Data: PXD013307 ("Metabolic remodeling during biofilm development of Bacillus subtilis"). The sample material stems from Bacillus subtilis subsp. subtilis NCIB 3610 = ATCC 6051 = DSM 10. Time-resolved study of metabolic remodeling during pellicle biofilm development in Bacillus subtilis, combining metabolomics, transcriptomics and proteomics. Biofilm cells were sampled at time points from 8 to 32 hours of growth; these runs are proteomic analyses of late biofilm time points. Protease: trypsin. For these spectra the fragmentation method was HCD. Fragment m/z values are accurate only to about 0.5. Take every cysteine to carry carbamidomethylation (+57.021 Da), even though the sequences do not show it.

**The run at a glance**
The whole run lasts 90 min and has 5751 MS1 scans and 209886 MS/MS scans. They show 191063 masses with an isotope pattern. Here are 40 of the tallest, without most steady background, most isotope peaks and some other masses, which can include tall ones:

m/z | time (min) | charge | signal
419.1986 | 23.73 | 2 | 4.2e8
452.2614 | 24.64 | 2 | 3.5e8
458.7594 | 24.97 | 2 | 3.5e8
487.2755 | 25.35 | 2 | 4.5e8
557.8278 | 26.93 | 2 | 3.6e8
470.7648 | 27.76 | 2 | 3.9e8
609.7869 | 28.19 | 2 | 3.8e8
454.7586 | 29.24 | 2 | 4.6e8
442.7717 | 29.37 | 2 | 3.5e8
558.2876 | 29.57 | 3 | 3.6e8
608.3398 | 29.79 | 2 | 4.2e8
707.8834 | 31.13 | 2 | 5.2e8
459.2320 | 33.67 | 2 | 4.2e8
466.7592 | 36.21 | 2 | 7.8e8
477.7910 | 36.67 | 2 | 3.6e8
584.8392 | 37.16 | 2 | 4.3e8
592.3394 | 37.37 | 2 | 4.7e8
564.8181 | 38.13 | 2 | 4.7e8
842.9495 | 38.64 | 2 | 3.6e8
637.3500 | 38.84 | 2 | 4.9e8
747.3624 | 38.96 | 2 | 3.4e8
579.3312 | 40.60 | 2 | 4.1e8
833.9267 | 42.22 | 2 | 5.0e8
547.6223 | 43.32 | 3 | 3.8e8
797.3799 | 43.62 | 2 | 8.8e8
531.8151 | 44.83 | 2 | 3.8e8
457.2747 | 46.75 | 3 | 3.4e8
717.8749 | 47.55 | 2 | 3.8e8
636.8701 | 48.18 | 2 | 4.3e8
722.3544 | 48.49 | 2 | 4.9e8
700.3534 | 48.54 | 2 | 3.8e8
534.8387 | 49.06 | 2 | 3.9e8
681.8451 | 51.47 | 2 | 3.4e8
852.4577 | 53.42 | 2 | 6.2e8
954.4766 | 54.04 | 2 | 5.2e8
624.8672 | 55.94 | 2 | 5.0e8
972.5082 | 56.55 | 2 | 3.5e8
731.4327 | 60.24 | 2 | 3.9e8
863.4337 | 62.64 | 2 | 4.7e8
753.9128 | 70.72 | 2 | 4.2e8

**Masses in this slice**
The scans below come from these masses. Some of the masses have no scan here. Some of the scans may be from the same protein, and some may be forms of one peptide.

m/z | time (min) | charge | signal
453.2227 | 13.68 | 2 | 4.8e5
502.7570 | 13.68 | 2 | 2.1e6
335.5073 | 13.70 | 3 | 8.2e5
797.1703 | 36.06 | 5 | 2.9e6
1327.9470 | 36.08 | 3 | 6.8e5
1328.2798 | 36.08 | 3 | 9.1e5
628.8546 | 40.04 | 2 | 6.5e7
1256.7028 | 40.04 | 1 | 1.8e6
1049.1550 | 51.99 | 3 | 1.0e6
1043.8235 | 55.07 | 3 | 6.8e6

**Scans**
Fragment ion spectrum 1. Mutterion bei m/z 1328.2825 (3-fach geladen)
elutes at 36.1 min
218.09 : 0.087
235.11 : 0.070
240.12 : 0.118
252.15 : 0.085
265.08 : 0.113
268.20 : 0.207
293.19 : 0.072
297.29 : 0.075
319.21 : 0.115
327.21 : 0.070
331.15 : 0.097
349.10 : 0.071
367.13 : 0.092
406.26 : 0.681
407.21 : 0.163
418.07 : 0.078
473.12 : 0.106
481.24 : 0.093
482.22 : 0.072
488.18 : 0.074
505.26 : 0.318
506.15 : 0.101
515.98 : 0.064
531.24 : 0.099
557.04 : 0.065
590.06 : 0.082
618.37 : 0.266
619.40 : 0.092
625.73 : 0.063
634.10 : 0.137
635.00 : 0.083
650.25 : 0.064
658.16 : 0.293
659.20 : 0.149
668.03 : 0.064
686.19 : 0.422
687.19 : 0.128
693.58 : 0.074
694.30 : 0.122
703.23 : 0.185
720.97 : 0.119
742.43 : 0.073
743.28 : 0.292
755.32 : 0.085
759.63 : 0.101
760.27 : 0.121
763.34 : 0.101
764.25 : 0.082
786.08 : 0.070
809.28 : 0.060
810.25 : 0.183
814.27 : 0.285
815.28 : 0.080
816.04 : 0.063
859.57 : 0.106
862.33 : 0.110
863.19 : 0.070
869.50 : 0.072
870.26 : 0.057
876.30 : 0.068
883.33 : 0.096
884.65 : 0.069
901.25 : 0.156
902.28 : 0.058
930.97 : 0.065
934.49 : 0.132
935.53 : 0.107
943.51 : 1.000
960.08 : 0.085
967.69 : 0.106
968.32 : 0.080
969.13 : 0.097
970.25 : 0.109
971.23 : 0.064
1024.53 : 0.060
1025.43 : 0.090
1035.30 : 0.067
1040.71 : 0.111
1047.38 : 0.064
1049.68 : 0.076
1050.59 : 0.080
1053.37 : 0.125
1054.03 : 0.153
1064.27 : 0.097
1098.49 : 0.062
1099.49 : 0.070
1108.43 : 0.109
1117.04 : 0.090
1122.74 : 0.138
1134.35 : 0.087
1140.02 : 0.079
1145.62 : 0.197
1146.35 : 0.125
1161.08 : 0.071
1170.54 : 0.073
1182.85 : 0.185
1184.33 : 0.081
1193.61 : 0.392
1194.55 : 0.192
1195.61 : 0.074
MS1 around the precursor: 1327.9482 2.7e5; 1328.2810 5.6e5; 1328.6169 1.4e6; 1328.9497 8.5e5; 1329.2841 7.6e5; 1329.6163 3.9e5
Interpreted peaks:
| m/z | ion |
|---|---|
| 218.09 | y2 +AK |
| 319.21 | y3 +T |
| 406.26 | y4 +S |
| 505.26 | y5 +V |
| 618.37 | y6 +L |
| 755.32 | y7 +H |
| 869.50 | y8 +N |
| 1170.54 | y11 +AET |
| 1024.53 | y19++ |
| 1117.04 | y21++ +QG |
| 331.15 | b3 +GIC |
| 418.07 | b4 +S |
| 686.19 | b6 +MH |
| 743.28 | b7 +G |
| 814.27 | b8 +A |
| 901.25 | b9 +S |
| 883.33 | b9-H2O |
| 407.21 | y4 isotope |
| 506.15 | y5 isotope |
| 619.40 | y6 isotope |
| 687.19 | b6 isotope |
| 815.28 | b8 isotope |
| 902.28 | b9 isotope |
Best candidate: GICSMHGASYEYTYEQGYPAVVNHPAETNHLVSTAK as its M+1 isotope [possible] / GICSMHGASYEYTYEQGYPAVVN(deam)HPAETNHLVSTAK [unlikely]
A deamidated peptide is hard to tell from a heavier isotope of the unmodified one.
Protein: Putative amidohydrolase YhaA (yhaA, O07598)

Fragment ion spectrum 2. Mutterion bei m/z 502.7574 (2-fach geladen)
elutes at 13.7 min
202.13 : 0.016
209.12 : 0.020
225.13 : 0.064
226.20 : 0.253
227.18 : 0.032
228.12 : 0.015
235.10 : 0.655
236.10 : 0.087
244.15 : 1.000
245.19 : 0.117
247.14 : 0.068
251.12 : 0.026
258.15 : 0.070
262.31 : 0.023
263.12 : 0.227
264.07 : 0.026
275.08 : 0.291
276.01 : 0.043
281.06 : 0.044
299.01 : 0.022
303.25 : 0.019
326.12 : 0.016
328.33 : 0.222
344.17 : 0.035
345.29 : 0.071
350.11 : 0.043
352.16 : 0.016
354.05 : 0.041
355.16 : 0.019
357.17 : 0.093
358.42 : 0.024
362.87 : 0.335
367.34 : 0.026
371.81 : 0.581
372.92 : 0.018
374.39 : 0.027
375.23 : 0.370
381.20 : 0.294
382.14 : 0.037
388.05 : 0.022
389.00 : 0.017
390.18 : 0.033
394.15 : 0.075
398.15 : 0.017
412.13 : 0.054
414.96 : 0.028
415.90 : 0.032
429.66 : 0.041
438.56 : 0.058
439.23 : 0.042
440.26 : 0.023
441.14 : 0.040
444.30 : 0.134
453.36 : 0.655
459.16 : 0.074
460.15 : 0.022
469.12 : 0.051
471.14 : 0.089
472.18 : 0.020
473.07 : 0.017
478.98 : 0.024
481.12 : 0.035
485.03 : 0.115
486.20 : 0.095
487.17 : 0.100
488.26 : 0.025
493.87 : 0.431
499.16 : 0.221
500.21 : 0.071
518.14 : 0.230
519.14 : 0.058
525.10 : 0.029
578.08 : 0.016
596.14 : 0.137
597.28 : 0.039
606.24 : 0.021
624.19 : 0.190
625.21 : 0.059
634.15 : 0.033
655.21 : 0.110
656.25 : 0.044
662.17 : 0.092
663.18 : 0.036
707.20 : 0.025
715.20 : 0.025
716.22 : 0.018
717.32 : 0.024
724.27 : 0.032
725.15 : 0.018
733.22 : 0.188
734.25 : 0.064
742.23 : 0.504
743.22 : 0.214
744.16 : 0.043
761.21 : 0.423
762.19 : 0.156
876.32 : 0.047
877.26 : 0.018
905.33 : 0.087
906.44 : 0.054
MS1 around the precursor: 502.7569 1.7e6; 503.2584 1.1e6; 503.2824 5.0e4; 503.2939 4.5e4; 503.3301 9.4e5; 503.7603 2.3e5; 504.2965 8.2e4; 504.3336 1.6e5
Interpreted peaks:
| m/z | ion |
|---|---|
| 244.15 | y2 +PK |
| 381.20 | y3 +H |
| 518.14 | y4 +H |
| 655.21 | y5 +H |
| 328.33 | y5++ |
| 742.23 | y6 +S |
| 371.81 | y6++ |
| 905.33 | y7 +Y |
| 453.36 | y7++ |
| 263.12 | b2 +VY |
| 350.11 | b3 +S |
| 487.17 | b4 +H |
| 624.19 | b5 +H |
| 761.21 | b6 +H |
| 724.27 | y6-H2O |
| 444.30 | y7-H2O++ |
| 469.12 | b4-H2O |
| 606.24 | b5-H2O |
| 235.10 | a2 |
| 459.16 | a4 |
| 596.14 | a5 |
| 733.22 | a6 |
| 493.87 | precursor-H2O++ |
| 382.14 | y3 isotope |
| 488.26 | b4 isotope |
| 519.14 | y4 isotope |
| 625.21 | b5 isotope |
| 656.25 | y5 isotope |
| 762.19 | b6 isotope |
| 906.44 | y7 isotope |
Best candidate: VYSHHHPK [confident]
Protein: Putative amidohydrolase YhaA (yhaA, O07598)

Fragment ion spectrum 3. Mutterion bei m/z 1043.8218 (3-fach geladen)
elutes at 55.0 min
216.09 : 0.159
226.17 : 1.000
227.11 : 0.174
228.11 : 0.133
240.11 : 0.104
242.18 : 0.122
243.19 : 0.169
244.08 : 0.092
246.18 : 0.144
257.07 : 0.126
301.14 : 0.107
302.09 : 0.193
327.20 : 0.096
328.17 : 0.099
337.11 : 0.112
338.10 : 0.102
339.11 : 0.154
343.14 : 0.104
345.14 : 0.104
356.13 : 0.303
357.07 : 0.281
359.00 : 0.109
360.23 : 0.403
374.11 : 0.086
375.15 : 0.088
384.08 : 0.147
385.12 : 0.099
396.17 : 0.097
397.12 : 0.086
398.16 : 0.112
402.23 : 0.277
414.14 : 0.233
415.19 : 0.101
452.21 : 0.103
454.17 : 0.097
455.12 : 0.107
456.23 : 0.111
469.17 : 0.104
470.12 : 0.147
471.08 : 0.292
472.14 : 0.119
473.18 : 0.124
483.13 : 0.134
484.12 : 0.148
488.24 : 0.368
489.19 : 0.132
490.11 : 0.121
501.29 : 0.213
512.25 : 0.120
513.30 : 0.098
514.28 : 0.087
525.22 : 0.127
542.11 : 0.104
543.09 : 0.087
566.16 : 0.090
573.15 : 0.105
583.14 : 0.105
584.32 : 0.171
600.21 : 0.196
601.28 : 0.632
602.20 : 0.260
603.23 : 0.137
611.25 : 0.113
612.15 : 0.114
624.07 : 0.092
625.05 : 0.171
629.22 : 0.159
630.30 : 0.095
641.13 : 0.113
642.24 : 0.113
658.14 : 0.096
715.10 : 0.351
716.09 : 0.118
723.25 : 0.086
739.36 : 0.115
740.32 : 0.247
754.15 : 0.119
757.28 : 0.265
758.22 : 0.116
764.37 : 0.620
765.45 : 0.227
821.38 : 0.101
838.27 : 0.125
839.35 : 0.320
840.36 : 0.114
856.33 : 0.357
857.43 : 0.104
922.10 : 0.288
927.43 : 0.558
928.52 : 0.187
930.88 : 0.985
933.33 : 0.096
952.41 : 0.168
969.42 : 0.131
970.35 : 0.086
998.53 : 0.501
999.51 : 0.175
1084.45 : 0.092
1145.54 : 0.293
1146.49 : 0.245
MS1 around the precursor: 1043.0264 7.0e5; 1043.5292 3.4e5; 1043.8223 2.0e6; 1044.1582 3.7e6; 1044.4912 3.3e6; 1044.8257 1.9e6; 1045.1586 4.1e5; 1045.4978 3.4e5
Interpreted peaks:
| m/z | ion |
|---|---|
| 246.18 | y2 +VK |
| 360.23 | y3 +N |
| 488.24 | y4 +Q |
| 601.28 | y5 +L |
| 764.37 | y6 +Y |
| 927.43 | y7 +Y |
| 998.53 | y8 +A |
| 1145.54 | y9 +F |
| 930.88 | y16++ |
| 216.09 | b2 +NT |
| 345.14 | b3 +E |
| 629.22 | b6 +GVQ |
| 757.28 | b7 +Q |
| 856.33 | b8 +V |
| 969.42 | b9 +I |
| 1084.45 | b10 +D |
| 343.14 | y3-NH3 |
| 584.32 | y5-NH3 |
| 384.08 | b4-H2O |
| 483.13 | b5-H2O |
| 484.12 | b5-NH3 |
| 611.25 | b6-H2O |
| 839.35 | b8-NH3 |
| 952.41 | b9-NH3 |
| 489.19 | y4 isotope |
| 602.20 | y5 isotope |
| 758.22 | b7 isotope |
| 765.45 | y6 isotope |
| 840.36 | b8-NH3 isotope |
| 857.43 | b8 isotope |
| 928.52 | y7 isotope |
| 970.35 | b9 isotope |
| 999.51 | y8 isotope |
| 1146.49 | y9 isotope |
Best candidate: NTEGVQQVIDGEPQMGGEDFAYYLQNVK [confident]
Protein: Putative amidohydrolase YhaA (yhaA, O07598)

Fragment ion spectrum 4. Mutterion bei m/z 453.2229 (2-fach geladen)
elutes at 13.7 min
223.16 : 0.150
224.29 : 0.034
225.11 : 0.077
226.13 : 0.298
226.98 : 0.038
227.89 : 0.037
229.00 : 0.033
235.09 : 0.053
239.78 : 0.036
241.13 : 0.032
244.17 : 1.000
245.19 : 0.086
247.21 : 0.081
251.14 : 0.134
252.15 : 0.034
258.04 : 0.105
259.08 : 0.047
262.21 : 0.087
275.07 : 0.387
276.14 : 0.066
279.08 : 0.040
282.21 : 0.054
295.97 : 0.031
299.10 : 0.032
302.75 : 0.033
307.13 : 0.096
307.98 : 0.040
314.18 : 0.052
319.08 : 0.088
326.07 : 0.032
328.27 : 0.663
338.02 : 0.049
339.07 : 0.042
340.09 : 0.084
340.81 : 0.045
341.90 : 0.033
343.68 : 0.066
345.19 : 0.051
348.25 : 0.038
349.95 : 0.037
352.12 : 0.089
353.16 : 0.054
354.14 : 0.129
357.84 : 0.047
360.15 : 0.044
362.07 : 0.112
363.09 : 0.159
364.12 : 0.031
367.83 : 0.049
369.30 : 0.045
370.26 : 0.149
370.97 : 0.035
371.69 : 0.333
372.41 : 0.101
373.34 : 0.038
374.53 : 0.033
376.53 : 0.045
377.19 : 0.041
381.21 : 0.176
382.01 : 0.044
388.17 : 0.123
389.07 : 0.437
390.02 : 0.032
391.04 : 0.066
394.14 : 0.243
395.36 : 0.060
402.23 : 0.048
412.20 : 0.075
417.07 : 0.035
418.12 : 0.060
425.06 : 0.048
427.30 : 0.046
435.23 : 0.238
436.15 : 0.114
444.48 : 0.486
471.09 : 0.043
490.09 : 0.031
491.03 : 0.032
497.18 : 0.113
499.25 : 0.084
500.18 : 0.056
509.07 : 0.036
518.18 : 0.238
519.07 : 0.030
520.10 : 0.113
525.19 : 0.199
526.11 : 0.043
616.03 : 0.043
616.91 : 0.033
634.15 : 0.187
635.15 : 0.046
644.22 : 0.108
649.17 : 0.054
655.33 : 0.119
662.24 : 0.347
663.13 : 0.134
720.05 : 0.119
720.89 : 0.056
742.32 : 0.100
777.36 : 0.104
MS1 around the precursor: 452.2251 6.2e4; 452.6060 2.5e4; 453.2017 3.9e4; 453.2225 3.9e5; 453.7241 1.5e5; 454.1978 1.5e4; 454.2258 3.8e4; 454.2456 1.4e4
Relative to scan 2, this peptide measures about 99.07 Da lighter. The two peak together, so the shorter may have broken off the longer in the ion source. Recurring here: that scan's y2, y3, y4, y5, y5++, y6 and y6++. Moved by the same mass: that scan's b3 to 251.14 (b2 here), b4 to 388.17 (b3 here), b5 to 525.19 (b4 here), b6 to 662.24 (b5 here).
Interpreted peaks:
| m/z | ion |
|---|---|
| 244.17 | y2 +PK |
| 381.21 | y3 +H |
| 518.18 | y4 +H |
| 655.33 | y5 +H |
| 328.27 | y5++ |
| 742.32 | y6 +S |
| 371.69 | y6++ |
| 251.14 | b2 +YS |
| 388.17 | b3 +H |
| 525.19 | b4 +H |
| 662.24 | b5 +H |
| 226.13 | y2-H2O |
| 644.22 | b5-H2O |
| 223.16 | a2 |
| 360.15 | a3 |
| 497.18 | a4 |
| 444.48 | precursor-H2O++ |
| 519.07 | y4 isotope |
| 526.11 | b4 isotope |
| 663.13 | b5 isotope |
Best candidate: YSHHHPK [confident]
Protein: Putative amidohydrolase YhaA (yhaA, O07598)

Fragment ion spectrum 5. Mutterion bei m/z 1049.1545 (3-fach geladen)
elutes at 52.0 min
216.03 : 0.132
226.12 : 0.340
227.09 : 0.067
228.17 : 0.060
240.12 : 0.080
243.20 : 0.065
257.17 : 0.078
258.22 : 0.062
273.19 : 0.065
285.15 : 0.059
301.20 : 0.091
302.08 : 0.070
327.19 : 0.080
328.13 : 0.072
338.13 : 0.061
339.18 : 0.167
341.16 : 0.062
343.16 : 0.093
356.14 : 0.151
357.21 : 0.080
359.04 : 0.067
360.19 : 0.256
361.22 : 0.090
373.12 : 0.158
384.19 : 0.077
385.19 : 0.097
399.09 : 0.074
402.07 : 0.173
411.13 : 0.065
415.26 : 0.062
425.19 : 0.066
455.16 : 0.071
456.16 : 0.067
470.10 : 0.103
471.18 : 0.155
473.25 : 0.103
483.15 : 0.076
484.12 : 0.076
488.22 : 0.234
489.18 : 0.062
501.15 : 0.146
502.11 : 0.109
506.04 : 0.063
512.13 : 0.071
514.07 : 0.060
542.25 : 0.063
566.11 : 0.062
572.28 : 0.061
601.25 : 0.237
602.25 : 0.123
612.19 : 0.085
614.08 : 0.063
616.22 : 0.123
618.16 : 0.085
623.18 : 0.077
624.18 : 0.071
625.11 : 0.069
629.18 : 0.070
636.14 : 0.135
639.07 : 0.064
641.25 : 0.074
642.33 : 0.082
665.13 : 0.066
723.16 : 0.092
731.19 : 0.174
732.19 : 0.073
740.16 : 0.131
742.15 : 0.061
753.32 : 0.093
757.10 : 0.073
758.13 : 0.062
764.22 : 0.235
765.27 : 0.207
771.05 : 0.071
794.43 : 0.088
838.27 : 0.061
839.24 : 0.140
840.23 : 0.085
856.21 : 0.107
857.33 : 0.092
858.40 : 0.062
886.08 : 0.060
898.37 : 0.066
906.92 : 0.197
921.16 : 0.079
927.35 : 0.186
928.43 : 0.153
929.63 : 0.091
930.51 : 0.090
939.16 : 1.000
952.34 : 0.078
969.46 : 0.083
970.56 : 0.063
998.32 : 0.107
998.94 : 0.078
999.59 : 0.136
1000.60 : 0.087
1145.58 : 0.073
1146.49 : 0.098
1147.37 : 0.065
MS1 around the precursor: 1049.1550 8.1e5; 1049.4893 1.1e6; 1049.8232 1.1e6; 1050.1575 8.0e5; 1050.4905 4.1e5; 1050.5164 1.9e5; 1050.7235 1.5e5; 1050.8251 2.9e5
Relative to scan 3, this peptide measures about 16.00 Da heavier. Recurring here: scan 3's b8, b9, y3, y4, y5, y6, y7 and y8.
Interpreted peaks:
| m/z | ion |
|---|---|
| 360.19 | y3 +NVK |
| 488.22 | y4 +Q |
| 601.25 | y5 +L |
| 301.20 | y5++ |
| 764.22 | y6 +Y |
| 927.35 | y7 +Y |
| 998.32 | y8 +A |
| 216.03 | b2 +NT |
| 402.07 | b4 +EG |
| 501.15 | b5 +V |
| 629.18 | b6 +Q |
| 856.21 | b8 +QV |
| 969.46 | b9 +I |
| 343.16 | y3-NH3 |
| 471.18 | y4-NH3 |
| 483.15 | b5-H2O |
| 484.12 | b5-NH3 |
| 612.19 | b6-NH3 |
| 361.22 | y3 isotope |
| 489.18 | y4 isotope |
| 602.25 | y5 isotope |
| 970.56 | b9 isotope |
Best candidate: NTEGVQQVIDGEPQM(ox)GGEDFAYYLQNVK [confident]
Protein: Putative amidohydrolase YhaA (yhaA, O07598)

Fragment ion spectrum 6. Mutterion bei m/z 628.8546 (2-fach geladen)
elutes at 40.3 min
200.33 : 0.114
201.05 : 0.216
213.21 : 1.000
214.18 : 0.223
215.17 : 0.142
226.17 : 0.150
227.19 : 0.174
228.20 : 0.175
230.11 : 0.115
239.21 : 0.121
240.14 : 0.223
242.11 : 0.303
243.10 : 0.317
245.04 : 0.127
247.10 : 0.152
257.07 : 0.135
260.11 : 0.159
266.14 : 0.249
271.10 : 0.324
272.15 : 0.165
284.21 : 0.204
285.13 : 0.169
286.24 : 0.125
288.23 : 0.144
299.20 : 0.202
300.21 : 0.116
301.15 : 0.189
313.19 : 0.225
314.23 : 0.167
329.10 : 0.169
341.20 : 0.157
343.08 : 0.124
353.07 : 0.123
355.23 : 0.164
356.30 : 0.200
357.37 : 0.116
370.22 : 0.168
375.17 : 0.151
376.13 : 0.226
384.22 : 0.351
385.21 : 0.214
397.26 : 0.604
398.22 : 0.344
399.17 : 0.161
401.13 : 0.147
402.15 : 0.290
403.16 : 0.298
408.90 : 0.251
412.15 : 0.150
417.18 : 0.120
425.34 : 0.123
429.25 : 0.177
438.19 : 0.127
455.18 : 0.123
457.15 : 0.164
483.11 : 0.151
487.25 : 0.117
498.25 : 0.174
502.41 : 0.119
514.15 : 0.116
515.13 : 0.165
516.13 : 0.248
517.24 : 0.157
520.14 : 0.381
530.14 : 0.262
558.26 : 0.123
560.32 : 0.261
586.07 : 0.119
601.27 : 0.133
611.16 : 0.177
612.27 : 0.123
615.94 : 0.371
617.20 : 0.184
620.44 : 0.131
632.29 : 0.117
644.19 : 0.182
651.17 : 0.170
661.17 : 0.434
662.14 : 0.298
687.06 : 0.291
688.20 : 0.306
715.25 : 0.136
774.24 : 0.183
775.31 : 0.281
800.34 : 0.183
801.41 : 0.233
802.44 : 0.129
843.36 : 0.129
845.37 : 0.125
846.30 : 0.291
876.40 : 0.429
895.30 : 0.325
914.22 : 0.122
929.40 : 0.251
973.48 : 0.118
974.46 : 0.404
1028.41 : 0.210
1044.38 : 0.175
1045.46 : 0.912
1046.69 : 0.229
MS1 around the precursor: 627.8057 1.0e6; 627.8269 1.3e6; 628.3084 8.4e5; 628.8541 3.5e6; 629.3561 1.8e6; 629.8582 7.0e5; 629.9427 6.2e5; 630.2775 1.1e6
Interpreted peaks:
| m/z | ion |
|---|---|
| 260.11 | y2 +QL |
| 397.26 | y3 +H |
| 560.32 | y4 +Y |
| 661.17 | y5 +T |
| 845.37 | y7 +AI |
| 973.48 | y9 +GA |
| 1044.38 | y10 +A |
| 213.21 | b2 +VL |
| 284.21 | b3 +A |
| 341.20 | b4 +G |
| 412.15 | b5 +A |
| 242.11 | y2-H2O |
| 266.14 | b3-H2O |
| 313.19 | a4 |
Best candidate: VLAGAAITYHQL [confident]
Protein: Putative amidohydrolase YhaA (yhaA, O07598)

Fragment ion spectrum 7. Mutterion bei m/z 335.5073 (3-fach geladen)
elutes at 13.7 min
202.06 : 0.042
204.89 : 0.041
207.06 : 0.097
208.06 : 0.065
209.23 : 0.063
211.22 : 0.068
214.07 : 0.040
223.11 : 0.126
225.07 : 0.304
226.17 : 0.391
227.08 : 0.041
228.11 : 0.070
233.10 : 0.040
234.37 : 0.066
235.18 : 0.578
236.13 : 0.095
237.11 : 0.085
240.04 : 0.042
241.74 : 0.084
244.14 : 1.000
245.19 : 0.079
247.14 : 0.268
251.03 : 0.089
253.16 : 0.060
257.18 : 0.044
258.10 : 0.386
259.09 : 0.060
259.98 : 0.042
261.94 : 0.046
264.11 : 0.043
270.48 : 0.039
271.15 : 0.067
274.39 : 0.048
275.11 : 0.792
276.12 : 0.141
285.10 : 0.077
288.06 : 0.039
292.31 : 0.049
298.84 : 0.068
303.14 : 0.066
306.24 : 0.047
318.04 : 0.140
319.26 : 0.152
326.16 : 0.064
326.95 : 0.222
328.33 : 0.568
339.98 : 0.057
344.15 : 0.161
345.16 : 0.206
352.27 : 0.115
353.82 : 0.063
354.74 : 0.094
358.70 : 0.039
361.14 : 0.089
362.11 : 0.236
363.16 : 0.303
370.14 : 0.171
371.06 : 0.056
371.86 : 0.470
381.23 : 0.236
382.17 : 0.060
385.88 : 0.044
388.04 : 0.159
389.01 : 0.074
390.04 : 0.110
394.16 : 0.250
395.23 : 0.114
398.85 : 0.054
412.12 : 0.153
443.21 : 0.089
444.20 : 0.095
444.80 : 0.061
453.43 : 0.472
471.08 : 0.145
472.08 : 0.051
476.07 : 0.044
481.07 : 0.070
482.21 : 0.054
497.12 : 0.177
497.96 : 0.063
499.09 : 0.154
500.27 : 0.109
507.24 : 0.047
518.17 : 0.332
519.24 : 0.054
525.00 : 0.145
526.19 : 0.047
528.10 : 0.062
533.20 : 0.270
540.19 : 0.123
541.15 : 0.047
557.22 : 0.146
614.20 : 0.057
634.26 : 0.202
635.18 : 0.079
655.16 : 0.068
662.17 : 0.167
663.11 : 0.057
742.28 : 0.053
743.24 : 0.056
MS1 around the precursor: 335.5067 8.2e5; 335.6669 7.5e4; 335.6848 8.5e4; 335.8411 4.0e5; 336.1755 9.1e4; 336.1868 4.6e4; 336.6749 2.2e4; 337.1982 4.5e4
Same neutral mass as scan 2, in a different charge state and at about the same time. Shared peaks include scan 2's y2, y4, y5++, y6, y6++ and y7++.
Interpreted peaks:
| m/z | ion |
|---|---|
| 244.14 | y2 +PK |
| 518.17 | y4 +HH |
| 328.33 | y5++ +H |
| 742.28 | y6 +S |
| 371.86 | y6++ |
| 453.43 | y7++ +Y |
| 226.17 | y2-H2O |
| 363.16 | y3-H2O |
| 235.18 | a2 |
| 381.23 | y3 or b6++ |
| 519.24 | y4 isotope |
Best candidate: VYSHHHPK [confident]
Protein: Putative amidohydrolase YhaA (yhaA, O07598)

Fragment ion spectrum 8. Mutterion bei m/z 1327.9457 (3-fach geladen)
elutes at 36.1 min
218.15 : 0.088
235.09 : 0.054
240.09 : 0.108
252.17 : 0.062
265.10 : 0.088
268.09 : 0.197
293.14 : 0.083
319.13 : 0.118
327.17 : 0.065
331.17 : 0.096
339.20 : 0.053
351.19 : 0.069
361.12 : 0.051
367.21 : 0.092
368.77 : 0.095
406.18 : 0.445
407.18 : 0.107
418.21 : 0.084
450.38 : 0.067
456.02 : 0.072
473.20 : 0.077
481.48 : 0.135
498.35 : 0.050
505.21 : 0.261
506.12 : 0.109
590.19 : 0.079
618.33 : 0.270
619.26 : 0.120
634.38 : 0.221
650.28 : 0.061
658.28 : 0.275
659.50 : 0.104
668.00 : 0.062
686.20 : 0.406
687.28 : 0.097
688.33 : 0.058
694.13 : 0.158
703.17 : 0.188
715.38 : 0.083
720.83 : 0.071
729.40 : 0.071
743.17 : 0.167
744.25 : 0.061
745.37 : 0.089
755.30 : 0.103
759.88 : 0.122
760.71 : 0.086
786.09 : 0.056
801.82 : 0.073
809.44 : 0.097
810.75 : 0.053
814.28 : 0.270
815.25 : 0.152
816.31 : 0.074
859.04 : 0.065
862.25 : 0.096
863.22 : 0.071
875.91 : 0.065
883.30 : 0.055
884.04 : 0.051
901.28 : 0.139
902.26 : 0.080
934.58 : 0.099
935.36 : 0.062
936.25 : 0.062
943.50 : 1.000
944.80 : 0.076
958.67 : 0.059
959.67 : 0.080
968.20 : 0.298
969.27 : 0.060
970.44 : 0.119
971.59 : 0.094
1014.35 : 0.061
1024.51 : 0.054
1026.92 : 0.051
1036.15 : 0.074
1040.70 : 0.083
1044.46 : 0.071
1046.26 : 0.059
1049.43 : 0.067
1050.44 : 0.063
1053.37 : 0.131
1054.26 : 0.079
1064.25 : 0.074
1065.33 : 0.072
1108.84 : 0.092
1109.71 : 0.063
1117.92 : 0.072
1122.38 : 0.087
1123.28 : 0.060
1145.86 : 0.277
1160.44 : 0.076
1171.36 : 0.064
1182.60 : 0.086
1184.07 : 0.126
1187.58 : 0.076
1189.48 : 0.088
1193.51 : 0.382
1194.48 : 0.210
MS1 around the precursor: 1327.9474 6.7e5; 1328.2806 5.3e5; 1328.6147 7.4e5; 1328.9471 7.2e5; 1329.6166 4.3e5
Interpreted peaks:
| m/z | ion |
|---|---|
| 218.15 | y2 +AK |
| 319.13 | y3 +T |
| 406.18 | y4 +S |
| 505.21 | y5 +V |
| 618.33 | y6 +L |
| 755.30 | y7 +H |
| 970.44 | y9 +TN |
| 634.38 | y12++ +PAE |
| 759.88 | y14++ +NH |
| 809.44 | y15++ +V |
| 1024.51 | y19++ |
| 331.17 | b3 +GIC |
| 418.21 | b4 +S |
| 686.20 | b6 +MH |
| 743.17 | b7 +G |
| 814.28 | b8 +A |
| 901.28 | b9 +S |
| 1193.51 | b11 +YE |
| 810.75 | b14++ +YTY |
| 1049.43 | b18++ |
| 1122.38 | b30+++ |
| 883.30 | b9-H2O |
| 407.18 | y4 isotope |
| 506.12 | y5 isotope |
| 619.26 | y6 isotope |
| 687.28 | b6 isotope |
| 744.25 | b7 isotope |
| 815.25 | b8 isotope |
| 902.26 | b9 isotope |
| 971.59 | y9 isotope |
| 1194.48 | b11 isotope |
Best candidate: GICSMHGASYEYTYEQGYPAVVNHPAETNHLVSTAK [confident]
Protein: Putative amidohydrolase YhaA (yhaA, O07598)

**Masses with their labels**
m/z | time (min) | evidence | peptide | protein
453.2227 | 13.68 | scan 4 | YSHHHPK | yhaA
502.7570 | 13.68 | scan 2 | VYSHHHPK | yhaA
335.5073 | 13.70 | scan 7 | VYSHHHPK | yhaA
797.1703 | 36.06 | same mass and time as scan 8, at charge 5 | GICSMHGASYEYTYEQGYPAVVNHPAETNHLVSTAK | yhaA
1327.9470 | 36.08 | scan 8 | GICSMHGASYEYTYEQGYPAVVNHPAETNHLVSTAK | yhaA
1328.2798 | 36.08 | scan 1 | GICSMHGASYEYTYEQGYPAVVNHPAETNHLVSTAK as its M+1 isotope (uncertain) | yhaA
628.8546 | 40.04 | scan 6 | VLAGAAITYHQL | yhaA
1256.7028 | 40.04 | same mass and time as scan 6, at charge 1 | VLAGAAITYHQL | yhaA
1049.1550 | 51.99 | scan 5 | NTEGVQQVIDGEPQM(ox)GGEDFAYYLQNVK | yhaA
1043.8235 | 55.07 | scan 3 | NTEGVQQVIDGEPQMGGEDFAYYLQNVK | yhaA

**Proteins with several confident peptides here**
- Scans 1, 2, 3, 4, 5, 6, 7 and 8: 5 peptides of Putative amidohydrolase YhaA (yhaA, O07598). These scans cover residues 285-348, 364-371 and 385-396 of its 396 residues.